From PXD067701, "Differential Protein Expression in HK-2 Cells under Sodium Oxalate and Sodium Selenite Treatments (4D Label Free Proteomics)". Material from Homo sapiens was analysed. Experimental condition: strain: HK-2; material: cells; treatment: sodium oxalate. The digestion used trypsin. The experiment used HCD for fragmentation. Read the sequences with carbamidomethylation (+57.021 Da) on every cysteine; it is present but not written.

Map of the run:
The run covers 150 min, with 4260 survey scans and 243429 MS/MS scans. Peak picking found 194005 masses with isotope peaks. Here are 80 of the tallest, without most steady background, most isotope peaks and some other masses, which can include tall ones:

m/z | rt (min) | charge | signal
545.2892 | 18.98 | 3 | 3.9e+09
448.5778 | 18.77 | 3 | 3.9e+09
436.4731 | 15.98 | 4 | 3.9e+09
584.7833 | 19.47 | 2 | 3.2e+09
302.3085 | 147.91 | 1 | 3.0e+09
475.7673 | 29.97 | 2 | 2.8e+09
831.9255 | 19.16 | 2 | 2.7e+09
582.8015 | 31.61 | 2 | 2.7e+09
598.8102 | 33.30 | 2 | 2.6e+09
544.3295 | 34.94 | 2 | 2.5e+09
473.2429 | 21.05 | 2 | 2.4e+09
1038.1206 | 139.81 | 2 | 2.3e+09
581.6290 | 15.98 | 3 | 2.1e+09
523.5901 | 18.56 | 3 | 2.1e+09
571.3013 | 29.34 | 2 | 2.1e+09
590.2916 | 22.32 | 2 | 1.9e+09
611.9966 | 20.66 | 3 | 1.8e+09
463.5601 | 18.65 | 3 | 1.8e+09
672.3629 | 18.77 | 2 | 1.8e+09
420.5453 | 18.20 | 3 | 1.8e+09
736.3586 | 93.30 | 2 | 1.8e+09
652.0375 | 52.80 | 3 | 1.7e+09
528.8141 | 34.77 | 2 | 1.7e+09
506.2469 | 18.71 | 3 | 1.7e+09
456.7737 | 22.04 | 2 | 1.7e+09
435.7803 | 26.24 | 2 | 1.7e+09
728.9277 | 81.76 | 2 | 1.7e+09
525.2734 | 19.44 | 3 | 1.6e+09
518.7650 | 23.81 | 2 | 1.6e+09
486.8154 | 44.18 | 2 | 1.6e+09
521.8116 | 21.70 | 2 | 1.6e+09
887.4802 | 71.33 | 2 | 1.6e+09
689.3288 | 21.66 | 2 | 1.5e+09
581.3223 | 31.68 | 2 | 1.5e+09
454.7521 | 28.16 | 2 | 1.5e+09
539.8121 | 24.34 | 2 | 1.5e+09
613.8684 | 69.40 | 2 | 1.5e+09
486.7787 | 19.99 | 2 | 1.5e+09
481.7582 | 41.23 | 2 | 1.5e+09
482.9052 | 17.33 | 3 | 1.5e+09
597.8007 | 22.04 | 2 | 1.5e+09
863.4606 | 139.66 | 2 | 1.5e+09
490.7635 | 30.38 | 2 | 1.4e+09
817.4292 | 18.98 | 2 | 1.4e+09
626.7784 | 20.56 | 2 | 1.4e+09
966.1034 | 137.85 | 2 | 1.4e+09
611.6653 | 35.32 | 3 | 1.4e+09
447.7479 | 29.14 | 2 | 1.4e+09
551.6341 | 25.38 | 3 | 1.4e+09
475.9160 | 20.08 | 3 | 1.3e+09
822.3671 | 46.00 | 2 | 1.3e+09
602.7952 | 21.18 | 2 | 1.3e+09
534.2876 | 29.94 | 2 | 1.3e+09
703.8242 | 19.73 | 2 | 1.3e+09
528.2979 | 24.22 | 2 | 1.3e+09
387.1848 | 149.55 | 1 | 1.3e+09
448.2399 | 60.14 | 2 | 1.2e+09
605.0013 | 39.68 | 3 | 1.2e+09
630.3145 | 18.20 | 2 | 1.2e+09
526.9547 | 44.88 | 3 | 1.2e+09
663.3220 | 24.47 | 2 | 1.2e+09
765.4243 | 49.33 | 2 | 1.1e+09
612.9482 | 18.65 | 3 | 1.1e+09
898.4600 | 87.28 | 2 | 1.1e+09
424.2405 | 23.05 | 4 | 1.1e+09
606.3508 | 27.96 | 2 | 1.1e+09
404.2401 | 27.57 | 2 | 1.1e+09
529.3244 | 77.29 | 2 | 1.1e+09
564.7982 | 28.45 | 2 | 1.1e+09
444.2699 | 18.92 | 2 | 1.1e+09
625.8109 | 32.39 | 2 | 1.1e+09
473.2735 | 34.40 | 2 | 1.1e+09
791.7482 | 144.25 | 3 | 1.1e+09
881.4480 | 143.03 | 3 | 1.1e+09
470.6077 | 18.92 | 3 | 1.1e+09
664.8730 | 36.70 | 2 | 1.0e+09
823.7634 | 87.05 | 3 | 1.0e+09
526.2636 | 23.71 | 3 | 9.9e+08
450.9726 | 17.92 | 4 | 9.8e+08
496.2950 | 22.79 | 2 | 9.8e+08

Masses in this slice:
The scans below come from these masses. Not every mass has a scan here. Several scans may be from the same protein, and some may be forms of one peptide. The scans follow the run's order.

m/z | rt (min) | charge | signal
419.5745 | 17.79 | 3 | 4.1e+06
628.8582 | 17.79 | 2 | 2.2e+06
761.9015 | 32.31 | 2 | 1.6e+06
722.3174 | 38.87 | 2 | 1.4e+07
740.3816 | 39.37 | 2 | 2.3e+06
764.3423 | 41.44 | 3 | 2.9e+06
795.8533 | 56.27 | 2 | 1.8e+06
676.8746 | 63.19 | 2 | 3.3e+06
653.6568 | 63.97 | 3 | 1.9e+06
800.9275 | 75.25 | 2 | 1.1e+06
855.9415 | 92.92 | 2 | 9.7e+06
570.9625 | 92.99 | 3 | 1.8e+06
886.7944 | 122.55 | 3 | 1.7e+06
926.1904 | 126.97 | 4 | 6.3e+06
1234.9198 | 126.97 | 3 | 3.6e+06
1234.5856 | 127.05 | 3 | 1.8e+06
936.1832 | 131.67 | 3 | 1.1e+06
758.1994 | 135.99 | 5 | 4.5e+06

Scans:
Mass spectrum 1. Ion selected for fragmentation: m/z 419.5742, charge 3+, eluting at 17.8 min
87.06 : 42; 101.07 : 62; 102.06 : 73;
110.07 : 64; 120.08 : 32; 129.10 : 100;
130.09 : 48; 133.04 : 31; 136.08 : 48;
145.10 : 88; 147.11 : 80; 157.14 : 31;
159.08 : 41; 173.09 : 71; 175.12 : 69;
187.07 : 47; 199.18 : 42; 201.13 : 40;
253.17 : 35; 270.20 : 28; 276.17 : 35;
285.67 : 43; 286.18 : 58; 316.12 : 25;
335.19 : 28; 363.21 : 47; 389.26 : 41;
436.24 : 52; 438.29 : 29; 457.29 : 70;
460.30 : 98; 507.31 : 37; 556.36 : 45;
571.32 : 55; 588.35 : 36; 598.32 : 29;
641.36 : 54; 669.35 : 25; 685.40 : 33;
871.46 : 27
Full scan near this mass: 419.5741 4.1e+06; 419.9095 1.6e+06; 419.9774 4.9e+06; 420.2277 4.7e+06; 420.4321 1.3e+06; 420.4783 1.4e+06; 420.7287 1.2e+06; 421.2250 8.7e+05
Peptide candidates: {"LRPACAQALTR": "near certain, 99%"}
Protein: Mitochondrial Rho GTPase 2 (RHOT2, Q8IXI1)
Fragment assignments:
| m/z | ion |
|---|---|
| 175.12 | y1 +R |
| 276.17 | y2 +T |
| 389.26 | y3 +L |
| 460.30 | y4 +A |
| 588.35 | y5 +Q |
| 270.20 | b2 +LR |
| 438.29 | b4 +PA |
| 598.32 | b5 +C |
| 669.35 | b6 +A |
| 335.19 | b6++ |
| 571.32 | y5-NH3 |
| 285.67 | y5-H2O++ |
| 253.17 | b2-NH3 |
| 101.07 | imm(Q) |
| 133.04 | imm(C(cam)) |

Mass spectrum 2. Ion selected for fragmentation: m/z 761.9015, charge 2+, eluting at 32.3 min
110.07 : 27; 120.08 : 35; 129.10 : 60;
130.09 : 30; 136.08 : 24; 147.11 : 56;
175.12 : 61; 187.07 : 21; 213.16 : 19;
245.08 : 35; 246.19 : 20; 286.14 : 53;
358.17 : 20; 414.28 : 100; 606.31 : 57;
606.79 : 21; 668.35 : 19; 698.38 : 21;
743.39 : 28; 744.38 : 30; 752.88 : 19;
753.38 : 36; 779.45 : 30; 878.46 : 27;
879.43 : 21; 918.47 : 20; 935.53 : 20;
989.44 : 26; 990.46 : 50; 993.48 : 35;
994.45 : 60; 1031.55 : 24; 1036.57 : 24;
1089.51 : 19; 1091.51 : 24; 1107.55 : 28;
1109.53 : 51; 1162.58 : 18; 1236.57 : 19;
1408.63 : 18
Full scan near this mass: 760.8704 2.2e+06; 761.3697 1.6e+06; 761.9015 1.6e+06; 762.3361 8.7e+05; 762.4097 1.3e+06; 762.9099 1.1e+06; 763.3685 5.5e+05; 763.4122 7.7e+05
Peptide candidates: {"EDLETGVHLDPAVK": "very likely, 90%"}
Protein: Pre-mRNA-processing factor 17 (CDC40, O60508)
Fragment assignments:
| m/z | ion |
|---|---|
| 147.11 | y1 +K |
| 246.19 | y2 +V |
| 414.28 | y4 +PA |
| 779.45 | y7 +HLD |
| 935.53 | y9 +GV |
| 1036.57 | y10 +T |
| 245.08 | b2 +ED |
| 358.17 | b3 +L |
| 1109.53 | b10 |
| 129.10 | y1-H2O |
| 130.09 | y1-NH3 |
| 1091.51 | b10-H2O |
| 752.88 | precursor-H2O++ |
| 753.38 | precursor-NH3++ |
| 110.07 | imm(H) |

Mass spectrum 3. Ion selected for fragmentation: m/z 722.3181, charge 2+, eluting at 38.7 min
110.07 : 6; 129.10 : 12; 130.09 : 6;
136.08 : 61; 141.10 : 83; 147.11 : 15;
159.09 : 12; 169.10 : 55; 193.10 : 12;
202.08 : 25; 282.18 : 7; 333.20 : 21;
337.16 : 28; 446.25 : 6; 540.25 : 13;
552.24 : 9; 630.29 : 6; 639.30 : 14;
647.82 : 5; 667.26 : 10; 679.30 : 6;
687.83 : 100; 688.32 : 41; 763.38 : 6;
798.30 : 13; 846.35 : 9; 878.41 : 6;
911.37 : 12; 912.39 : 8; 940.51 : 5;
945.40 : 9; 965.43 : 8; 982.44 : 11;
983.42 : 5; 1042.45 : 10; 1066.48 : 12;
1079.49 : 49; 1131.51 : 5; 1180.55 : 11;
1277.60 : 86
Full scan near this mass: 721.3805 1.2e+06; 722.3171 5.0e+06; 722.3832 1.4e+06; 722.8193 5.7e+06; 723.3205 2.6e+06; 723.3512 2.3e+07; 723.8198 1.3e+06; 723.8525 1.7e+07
Peptide candidates: {"SGGYPALMDCMNK": "near certain, 99%"}
Protein: Protein NipSnap homolog 1 (NIPSNAP1, Q9BPW8)
Fragment assignments:
| m/z | ion |
|---|---|
| 147.11 | y1 +K |
| 552.24 | y4 +CMN |
| 667.26 | y5 +D |
| 798.30 | y6 +M |
| 911.37 | y7 +L |
| 982.44 | y8 +A |
| 1079.49 | y9 +P |
| 540.25 | y9++ |
| 202.08 | b3 +SGG |
| 129.10 | y1-H2O |
| 130.09 | y1-NH3 |
| 282.18 | internal PAL |
| 136.08 | imm(Y) |

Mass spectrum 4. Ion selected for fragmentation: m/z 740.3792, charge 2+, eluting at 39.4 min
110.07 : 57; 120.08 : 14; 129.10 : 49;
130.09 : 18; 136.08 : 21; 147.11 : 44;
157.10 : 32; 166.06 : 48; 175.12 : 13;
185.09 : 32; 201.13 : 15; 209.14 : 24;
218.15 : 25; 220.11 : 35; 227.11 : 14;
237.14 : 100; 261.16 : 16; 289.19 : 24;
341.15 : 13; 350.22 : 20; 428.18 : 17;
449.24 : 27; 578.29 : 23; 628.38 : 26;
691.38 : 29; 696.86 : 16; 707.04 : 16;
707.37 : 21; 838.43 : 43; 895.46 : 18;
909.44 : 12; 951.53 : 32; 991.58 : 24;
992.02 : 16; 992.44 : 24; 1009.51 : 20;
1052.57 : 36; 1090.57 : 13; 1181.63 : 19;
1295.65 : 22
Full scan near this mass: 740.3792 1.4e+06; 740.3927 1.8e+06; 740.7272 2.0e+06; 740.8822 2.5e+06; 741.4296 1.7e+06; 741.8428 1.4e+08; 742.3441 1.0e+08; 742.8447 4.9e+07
Peptide candidates: {"SPNETLFLESTNK": "near certain, 99%"}
Protein: Ras-related GTP-binding protein C (RRAGC, Q9HB90) (or a close relative)
Fragment assignments:
| m/z | ion |
|---|---|
| 147.11 | y1 +K |
| 261.16 | y2 +N |
| 449.24 | y4 +ST |
| 578.29 | y5 +E |
| 691.38 | y6 +L |
| 838.43 | y7 +F |
| 951.53 | y8 +L |
| 1052.57 | y9 +T |
| 1181.63 | y10 +E |
| 1295.65 | y11 +N |
| 696.86 | y12++ +P |
| 185.09 | b2 +SP |
| 428.18 | b4 +NE |
| 129.10 | y1-H2O |
| 130.09 | y1-NH3 |
| 157.10 | a2 |
| 120.08 | imm(F) |

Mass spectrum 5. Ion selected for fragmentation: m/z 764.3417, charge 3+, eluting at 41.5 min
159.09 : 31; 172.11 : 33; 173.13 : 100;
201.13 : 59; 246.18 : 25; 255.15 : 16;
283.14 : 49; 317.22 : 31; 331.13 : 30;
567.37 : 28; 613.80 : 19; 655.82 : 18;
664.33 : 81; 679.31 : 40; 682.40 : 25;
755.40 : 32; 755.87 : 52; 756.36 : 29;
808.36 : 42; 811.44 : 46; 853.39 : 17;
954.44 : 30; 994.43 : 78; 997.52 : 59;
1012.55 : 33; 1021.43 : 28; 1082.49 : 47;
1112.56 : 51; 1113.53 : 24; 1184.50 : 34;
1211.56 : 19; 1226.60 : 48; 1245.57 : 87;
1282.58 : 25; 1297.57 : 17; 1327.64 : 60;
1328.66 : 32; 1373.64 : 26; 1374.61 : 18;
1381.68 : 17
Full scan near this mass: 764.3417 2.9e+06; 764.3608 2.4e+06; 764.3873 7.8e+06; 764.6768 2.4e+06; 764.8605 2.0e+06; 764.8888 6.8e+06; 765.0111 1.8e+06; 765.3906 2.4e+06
Peptide candidates: {"SKTEADMEEYIWENSSSER": "very likely, 90%"}
Protein: Small ribosomal subunit protein mS35 (MRPS35, P82673)
Fragment assignments:
| m/z | ion |
|---|---|
| 679.31 | y6 |
| 808.36 | y7 +E |
| 994.43 | y8 +W |
| 159.09 | b3++ +SKT |
| 1021.43 | b9 |
| 1184.50 | b10 +Y |
| 1297.57 | b11 +I |
Likely co-fragmented peptide: SLTNDWEDHLAVK, 2+, precursor 764.39. Ions: b2 201.13, y2 246.18, y3 317.22, y6 682.40, y7 811.44, y8 997.52, y9 1112.56, y10 1226.60, b11 1282.58, y11 1327.64

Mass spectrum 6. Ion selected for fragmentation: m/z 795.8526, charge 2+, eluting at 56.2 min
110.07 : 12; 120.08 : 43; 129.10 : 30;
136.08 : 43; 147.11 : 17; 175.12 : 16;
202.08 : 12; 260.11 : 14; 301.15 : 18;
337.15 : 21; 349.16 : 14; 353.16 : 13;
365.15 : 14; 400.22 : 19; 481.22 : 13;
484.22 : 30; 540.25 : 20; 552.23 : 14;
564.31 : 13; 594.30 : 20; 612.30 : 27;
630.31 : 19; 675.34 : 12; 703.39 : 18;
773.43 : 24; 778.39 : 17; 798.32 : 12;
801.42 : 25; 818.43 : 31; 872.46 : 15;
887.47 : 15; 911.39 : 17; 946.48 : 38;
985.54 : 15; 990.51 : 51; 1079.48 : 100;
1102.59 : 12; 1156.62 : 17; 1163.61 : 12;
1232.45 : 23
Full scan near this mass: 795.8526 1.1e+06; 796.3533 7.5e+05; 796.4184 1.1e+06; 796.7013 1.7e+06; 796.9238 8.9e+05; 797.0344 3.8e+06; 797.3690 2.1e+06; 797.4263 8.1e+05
Relative to scan 3, the neutral mass is about 147.07 Da heavier. The peaks in common include scan 3's y1, y4, y6, y9 and y9++. Shifted by that mass: that scan's b3 to 349.16 (b4 here).
Peptide candidates: {"FSGGYPALMDCMNK": "very likely, 90%"}
Protein: Protein NipSnap homolog 1 (NIPSNAP1, Q9BPW8)
Fragment assignments:
| m/z | ion |
|---|---|
| 147.11 | y1 +K |
| 552.23 | y4 +CMN |
| 798.32 | y6 +MD |
| 911.39 | y7 +L |
| 1079.48 | y9 +PA |
| 540.25 | y9++ |
| 349.16 | b4 |
| 129.10 | y1-H2O |
| 202.08 | internal SGG |
| 365.15 | internal SGGY |
| 120.08 | imm(F) |
| 136.08 | imm(Y) |

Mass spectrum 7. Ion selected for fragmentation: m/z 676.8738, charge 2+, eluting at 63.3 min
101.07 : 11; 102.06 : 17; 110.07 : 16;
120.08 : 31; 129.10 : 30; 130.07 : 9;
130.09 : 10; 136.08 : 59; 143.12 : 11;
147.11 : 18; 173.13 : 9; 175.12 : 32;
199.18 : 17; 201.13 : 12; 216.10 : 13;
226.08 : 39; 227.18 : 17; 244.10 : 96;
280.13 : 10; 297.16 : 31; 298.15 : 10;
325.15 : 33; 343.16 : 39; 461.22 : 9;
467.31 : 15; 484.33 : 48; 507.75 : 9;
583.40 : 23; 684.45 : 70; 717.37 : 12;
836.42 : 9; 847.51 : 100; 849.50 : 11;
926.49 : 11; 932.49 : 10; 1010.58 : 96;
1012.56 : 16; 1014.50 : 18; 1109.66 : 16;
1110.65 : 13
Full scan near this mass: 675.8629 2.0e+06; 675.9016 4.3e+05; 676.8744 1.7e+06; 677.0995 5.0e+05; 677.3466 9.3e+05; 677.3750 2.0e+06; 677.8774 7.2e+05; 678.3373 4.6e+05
Peptide candidates: {"ENVYYTVPLVR": "near certain, 99%"}
Protein: Protein NipSnap homolog 1 (NIPSNAP1, Q9BPW8)
Fragment assignments:
| m/z | ion |
|---|---|
| 175.12 | y1 +R |
| 484.33 | y4 +PLV |
| 583.40 | y5 +V |
| 684.45 | y6 +T |
| 847.51 | y7 +Y |
| 1010.58 | y8 +Y |
| 244.10 | b2 +EN |
| 343.16 | b3 +V |
| 467.31 | y4-NH3 |
| 226.08 | b2-H2O |
| 325.15 | b3-H2O |
| 102.06 | a1 |
| 216.10 | a2 |
| 173.13 | internal TV-CO |
| 201.13 | internal TV |
| 136.08 | imm(Y) |

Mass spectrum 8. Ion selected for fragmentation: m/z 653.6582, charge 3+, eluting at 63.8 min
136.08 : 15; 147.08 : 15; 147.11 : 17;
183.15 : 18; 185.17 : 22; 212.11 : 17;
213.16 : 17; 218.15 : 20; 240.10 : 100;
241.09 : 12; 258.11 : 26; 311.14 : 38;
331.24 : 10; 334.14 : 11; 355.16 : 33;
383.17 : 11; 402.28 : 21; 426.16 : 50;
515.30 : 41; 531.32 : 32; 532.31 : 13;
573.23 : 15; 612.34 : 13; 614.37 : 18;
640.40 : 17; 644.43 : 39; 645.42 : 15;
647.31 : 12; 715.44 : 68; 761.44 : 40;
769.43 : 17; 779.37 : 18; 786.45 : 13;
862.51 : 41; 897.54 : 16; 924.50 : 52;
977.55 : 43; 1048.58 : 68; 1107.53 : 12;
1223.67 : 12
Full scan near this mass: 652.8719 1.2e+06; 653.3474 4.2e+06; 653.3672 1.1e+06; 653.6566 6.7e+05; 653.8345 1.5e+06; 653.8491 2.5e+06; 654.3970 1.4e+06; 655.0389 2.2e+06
Peptide candidates: {"ADLPEGVAVSGPSPAEFCR": "toss-up, 60%"}
Protein: Mitochondrial Rho GTPase 2 (RHOT2, Q8IXI1), if the peptide is right
Fragment assignments:
| m/z | ion |
|---|---|
| 779.37 | y6 |

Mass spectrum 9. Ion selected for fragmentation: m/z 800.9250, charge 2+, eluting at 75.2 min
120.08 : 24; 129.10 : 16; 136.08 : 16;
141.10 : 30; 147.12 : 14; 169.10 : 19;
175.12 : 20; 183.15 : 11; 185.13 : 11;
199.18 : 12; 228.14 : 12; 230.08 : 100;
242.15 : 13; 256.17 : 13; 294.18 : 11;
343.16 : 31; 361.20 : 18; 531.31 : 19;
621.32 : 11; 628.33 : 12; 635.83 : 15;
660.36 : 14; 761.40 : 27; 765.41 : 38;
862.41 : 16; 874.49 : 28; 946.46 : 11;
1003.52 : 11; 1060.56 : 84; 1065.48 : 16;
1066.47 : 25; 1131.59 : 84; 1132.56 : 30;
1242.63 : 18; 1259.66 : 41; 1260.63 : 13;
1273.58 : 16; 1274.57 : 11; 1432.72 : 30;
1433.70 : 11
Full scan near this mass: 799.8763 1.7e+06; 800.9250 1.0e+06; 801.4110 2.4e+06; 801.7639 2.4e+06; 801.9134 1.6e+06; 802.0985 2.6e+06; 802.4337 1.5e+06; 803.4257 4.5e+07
Peptide candidates: {"APPEGQTVLDGLEFK": "long shot, 35%"}
Protein: Structural maintenance of chromosomes protein 2 (SMC2, O95347), if the peptide is right
Fragment assignments:
| m/z | ion |
|---|---|
| 147.12 | y1 +K |
| 294.18 | y2 +F |
| 1432.72 | y13 |
| 765.41 | y14++ +P |
| 169.10 | b2 +AP |
| 129.10 | y1-H2O |
| 1131.59 | y10-H2O |
| 141.10 | a2 |
| 120.08 | imm(F) |

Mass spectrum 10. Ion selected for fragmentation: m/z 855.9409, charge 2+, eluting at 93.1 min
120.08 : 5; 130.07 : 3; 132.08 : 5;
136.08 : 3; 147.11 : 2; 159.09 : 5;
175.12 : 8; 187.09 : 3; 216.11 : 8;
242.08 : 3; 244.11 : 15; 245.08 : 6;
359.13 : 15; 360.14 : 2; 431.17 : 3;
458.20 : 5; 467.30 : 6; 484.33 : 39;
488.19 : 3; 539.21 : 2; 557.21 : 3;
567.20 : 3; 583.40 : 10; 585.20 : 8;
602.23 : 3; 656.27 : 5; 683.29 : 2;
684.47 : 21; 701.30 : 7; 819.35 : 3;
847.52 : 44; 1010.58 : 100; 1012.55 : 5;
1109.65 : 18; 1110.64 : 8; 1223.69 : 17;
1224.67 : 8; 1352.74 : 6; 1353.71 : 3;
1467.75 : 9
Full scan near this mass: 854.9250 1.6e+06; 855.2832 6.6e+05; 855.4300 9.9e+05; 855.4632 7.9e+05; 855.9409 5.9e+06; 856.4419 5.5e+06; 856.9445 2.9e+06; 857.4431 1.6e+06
Relative to scan 7, the neutral mass is about 358.13 Da heavier. Shared peaks include scan 7's y1, y4, y5, y7 and y8. Moved by the same mass: scan 7's b2 to 602.23 (b5 here), b3 to 701.30 (b6 here).
Peptide candidates: {"GWDENVYYTVPLVR": "near certain, 99%"}
Protein: Protein NipSnap homolog 1 (NIPSNAP1, Q9BPW8)
Fragment assignments:
| m/z | ion |
|---|---|
| 175.12 | y1 +R |
| 484.33 | y4 +PLV |
| 583.40 | y5 +V |
| 847.52 | y7 +YT |
| 1010.58 | y8 +Y |
| 1109.65 | y9 +V |
| 1223.69 | y10 +N |
| 1352.74 | y11 +E |
| 1467.75 | y12 +D |
| 244.11 | b2 +GW |
| 488.19 | b4 +DE |
| 602.23 | b5 +N |
| 701.30 | b6 +V |
| 467.30 | y4-NH3 |
| 585.20 | b5-NH3 |
| 683.29 | b6-H2O |
| 216.11 | a2 |
| 458.20 | internal DENV |
| 136.08 | imm(Y) |
| 159.09 | imm(W) |

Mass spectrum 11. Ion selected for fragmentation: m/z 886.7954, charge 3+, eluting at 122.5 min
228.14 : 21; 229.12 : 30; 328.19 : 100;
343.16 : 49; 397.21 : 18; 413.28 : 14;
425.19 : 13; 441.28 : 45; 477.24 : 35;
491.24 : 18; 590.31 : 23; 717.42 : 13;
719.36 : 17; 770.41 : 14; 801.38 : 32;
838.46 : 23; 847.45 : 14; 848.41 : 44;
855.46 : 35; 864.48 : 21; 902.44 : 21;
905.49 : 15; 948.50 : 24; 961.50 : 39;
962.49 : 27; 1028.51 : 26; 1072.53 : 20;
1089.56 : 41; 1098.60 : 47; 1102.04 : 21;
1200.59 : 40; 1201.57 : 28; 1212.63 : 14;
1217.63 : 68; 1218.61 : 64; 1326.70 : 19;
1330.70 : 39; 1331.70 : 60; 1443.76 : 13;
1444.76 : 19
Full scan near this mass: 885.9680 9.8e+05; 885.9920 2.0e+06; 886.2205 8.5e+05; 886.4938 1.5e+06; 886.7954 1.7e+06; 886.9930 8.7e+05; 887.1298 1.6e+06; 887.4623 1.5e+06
Peptide candidates: {"VQDLFCSVGLNVNNPHFLIMQGR": "near certain, 99%"}
Protein: Structural maintenance of chromosomes protein 2 (SMC2, O95347)
Fragment assignments:
| m/z | ion |
|---|---|
| 491.24 | y4 |
| 717.42 | y6 +LI |
| 864.48 | y7 +F |
| 1098.60 | y9 +PH |
| 1212.63 | y10 +N |
| 1326.70 | y11 +N |
| 770.41 | y13++ +NV |
| 855.46 | y15++ +GL |
| 948.50 | y17++ +SV |
| 1028.51 | y18++ +C |
| 1102.04 | y19++ +F |
| 228.14 | b2 +VQ |
| 343.16 | b3 +D |
| 847.45 | y7-NH3 |
| 962.49 | b17-H2O++ |
Likely co-fragmented peptide: IDVLLQQIEELGSEGK, 2+, precursor 885.99. Ions: b2 229.12, b3 328.19, y5 477.24, y7 719.36, y8 848.41, y12 1330.70

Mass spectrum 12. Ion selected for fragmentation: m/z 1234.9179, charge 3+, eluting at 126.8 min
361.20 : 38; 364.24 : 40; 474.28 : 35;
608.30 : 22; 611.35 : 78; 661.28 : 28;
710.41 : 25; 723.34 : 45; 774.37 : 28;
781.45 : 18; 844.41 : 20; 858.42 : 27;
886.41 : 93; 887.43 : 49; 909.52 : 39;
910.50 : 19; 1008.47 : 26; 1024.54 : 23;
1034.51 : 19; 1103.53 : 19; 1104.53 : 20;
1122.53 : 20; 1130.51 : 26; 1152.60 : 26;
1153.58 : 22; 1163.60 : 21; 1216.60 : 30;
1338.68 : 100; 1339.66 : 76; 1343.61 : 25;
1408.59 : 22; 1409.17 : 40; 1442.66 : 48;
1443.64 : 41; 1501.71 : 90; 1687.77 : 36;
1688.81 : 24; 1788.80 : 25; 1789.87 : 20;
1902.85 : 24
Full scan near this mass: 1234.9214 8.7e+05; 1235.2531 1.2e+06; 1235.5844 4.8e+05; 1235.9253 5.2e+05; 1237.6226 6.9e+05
Peptide candidates: {"LHLDEDYPCSLVGNWNTWYGEQDQAVHLWR at M+1": "likely, 70%", "LHLDEDYPCSLVGNWN(+0.98)TWYGEQDQAVHLWR": "long shot, 10%", "LHLDEDYPCSLVGN(+0.98)WNTWYGEQDQAVHLWR": "long shot, 5%"}
Protein: Protein NipSnap homolog 1 (NIPSNAP1, Q9BPW8)
Fragment assignments (first sequence):
| m/z | ion |
|---|---|
| 361.20 | y2 +WR |
| 474.28 | y3 +L |
| 611.35 | y4 +H |
| 710.41 | y5 +V |
| 781.45 | y6 +A |
| 909.52 | y7 +Q |
| 1024.54 | y8 +D |
| 1152.60 | y9 +Q |
| 1501.71 | y12 +YGE |
| 1687.77 | y13 +W |
| 844.41 | y13++ |
| 1130.51 | y18++ |
| 364.24 | b3 +LHL |
| 608.30 | b5 +DE |
| 723.34 | b6 +D |
| 886.41 | b7 +Y |
| 1343.61 | b11 |
| 1442.66 | b12 +V |

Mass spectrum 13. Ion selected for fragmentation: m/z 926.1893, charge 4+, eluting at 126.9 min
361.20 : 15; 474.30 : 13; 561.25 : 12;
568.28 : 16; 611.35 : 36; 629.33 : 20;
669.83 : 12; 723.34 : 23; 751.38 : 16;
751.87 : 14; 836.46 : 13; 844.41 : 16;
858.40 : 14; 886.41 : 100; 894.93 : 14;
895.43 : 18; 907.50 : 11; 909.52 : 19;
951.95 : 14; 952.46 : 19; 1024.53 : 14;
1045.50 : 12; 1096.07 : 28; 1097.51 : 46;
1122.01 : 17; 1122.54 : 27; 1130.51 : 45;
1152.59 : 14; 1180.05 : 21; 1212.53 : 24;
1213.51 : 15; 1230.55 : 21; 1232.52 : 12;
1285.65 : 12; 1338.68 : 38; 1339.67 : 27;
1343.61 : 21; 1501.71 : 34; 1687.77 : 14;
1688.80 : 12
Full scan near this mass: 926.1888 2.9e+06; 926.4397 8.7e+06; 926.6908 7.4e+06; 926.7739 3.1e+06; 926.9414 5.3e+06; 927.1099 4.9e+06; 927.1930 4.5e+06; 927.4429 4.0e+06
Peptide candidates: {"LHLDEDYPCSLVGNWNTWYGEQDQAVHLWR": "very likely, 90%"}
Protein: Protein NipSnap homolog 1 (NIPSNAP1, Q9BPW8)
Fragment assignments:
| m/z | ion |
|---|---|
| 361.20 | y2 +WR |
| 611.35 | y4 +HL |
| 909.52 | y7 +QAV |
| 1024.53 | y8 +D |
| 1152.59 | y9 +Q |
| 1338.68 | y11 +GE |
| 669.83 | y11++ |
| 1501.71 | y12 +Y |
| 751.38 | y12++ |
| 1687.77 | y13 +W |
| 844.41 | y13++ |
| 894.93 | y14++ +T |
| 951.95 | y15++ +N |
| 1130.51 | y18++ +GNW |
| 1180.05 | y19++ +V |
| 723.34 | b6 |
| 886.41 | b7 +Y |
| 1343.61 | b11 |
| 568.28 | y9-NH3++ |
| 1122.01 | y18-NH3++ |
| 1212.53 | b10-H2O |
| 858.40 | a7 |
| 895.43 | y14++ 13C |
| 952.46 | y15++ 13C |

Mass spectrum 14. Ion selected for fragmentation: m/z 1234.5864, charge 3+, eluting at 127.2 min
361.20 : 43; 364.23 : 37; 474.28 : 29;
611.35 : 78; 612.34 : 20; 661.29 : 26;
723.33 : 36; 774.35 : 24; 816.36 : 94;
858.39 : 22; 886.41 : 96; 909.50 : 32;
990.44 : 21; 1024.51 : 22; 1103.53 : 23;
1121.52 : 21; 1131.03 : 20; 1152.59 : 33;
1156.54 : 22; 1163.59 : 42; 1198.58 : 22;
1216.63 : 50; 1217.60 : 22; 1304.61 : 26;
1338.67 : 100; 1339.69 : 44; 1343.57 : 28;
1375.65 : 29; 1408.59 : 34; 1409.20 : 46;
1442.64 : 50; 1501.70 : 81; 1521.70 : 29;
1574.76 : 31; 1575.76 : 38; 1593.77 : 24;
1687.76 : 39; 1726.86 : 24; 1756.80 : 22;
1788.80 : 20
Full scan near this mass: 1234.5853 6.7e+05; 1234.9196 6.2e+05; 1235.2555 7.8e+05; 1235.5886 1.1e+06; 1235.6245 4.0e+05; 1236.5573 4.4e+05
The same neutral mass as scan 13, in a different charge state and at about the same time. Recurring here: that scan's b6, b7, y2, y4, y7, y9, y11 and y12.
Peptide candidates: {"LHLDEDYPCSLVGNWNTWYGEQDQAVHLWR": "very likely, 90%"}
Protein: Protein NipSnap homolog 1 (NIPSNAP1, Q9BPW8)
Fragment assignments:
| m/z | ion |
|---|---|
| 361.20 | y2 +WR |
| 474.28 | y3 +L |
| 611.35 | y4 +H |
| 909.50 | y7 +QAV |
| 1152.59 | y9 +QD |
| 1338.67 | y11 +GE |
| 1501.70 | y12 +Y |
| 364.23 | b3 +LHL |
| 723.33 | b6 +DED |
| 886.41 | b7 +Y |
| 1343.57 | b11 |
| 1442.64 | b12 +V |
| 1121.52 | y18-H2O++ |

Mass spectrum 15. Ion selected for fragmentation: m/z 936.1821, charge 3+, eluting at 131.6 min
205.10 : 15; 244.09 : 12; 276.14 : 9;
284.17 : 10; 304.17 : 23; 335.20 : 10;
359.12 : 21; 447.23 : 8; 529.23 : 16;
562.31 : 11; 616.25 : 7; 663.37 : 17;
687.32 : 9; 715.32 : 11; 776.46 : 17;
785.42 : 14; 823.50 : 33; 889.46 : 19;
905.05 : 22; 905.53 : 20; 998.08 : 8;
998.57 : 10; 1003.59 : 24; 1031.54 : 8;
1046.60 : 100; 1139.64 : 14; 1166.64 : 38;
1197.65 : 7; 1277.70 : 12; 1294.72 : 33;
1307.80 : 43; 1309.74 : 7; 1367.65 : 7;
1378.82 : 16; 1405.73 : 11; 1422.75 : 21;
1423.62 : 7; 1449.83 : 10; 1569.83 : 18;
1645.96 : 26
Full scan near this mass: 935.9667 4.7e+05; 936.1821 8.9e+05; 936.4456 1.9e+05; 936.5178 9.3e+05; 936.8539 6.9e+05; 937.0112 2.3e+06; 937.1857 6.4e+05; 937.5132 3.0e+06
Peptide candidates: {"AVDQDWPSVYPVAAPFKPSAVPLPVR": "toss-up, 60%"}
Protein: Small ribosomal subunit protein mS35 (MRPS35, P82673), if the peptide is right
Fragment assignments:
| m/z | ion |
|---|---|
| 1307.80 | y12 |
| 1378.82 | y13 +A |
| 1645.96 | y16 +PVA |
| 823.50 | y16++ |
| 998.08 | y19++ +SVY |
| 1046.60 | y20++ +P |
| 1139.64 | y21++ +W |
| 529.23 | b5 |
| 359.12 | internal DQD |

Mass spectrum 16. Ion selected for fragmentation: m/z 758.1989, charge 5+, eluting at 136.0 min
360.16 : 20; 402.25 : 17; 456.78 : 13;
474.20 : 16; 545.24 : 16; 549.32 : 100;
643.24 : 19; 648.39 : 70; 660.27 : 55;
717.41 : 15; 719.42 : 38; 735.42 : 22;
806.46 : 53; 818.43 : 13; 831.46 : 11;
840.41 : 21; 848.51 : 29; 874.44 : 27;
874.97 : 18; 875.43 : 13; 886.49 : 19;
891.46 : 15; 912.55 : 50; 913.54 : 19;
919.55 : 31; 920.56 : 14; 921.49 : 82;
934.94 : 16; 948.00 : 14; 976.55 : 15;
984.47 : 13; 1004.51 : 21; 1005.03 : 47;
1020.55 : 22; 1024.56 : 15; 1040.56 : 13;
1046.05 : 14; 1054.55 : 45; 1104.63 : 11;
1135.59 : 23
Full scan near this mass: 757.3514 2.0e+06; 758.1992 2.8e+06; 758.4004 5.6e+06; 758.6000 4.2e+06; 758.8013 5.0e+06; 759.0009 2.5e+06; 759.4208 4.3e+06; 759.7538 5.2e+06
Peptide candidates: unknown

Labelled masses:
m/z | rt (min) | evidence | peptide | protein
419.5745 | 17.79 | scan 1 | LRPACAQALTR | RHOT2
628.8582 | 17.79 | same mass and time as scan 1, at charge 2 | LRPACAQALTR | RHOT2
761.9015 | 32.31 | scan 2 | EDLETGVHLDPAVK | CDC40
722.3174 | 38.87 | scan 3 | SGGYPALMDCMNK | NIPSNAP1
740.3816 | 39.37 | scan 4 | SPNETLFLESTNK | RRAGC (or a close relative)
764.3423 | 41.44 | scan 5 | SKTEADMEEYIWENSSSER | MRPS35
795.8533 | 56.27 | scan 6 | FSGGYPALMDCMNK | NIPSNAP1
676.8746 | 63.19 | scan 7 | ENVYYTVPLVR | NIPSNAP1
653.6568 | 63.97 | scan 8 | ADLPEGVAVSGPSPAEFCR (uncertain) | RHOT2, if the peptide is right
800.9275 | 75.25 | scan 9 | APPEGQTVLDGLEFK (only a guess) | SMC2, if the peptide is right
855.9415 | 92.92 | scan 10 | GWDENVYYTVPLVR | NIPSNAP1
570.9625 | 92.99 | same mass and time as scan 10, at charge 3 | GWDENVYYTVPLVR | NIPSNAP1
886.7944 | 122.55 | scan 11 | VQDLFCSVGLNVNNPHFLIMQGR | SMC2
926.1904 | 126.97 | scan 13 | LHLDEDYPCSLVGNWNTWYGEQDQAVHLWR | NIPSNAP1
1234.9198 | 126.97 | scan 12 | LHLDEDYPCSLVGNWNTWYGEQDQAVHLWR at M+1 (modification uncertain) | NIPSNAP1
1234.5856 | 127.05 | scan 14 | LHLDEDYPCSLVGNWNTWYGEQDQAVHLWR | NIPSNAP1
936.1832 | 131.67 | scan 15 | AVDQDWPSVYPVAAPFKPSAVPLPVR (uncertain) | MRPS35, if the peptide is right
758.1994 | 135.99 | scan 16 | no label | -

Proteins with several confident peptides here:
- Scans 3, 6, 7, 10, 12, 13 and 14: 5 peptides of Protein NipSnap homolog 1 (NIPSNAP1, Q9BPW8). These scans cover residues 98-141 and 255-268 of its 284 residues.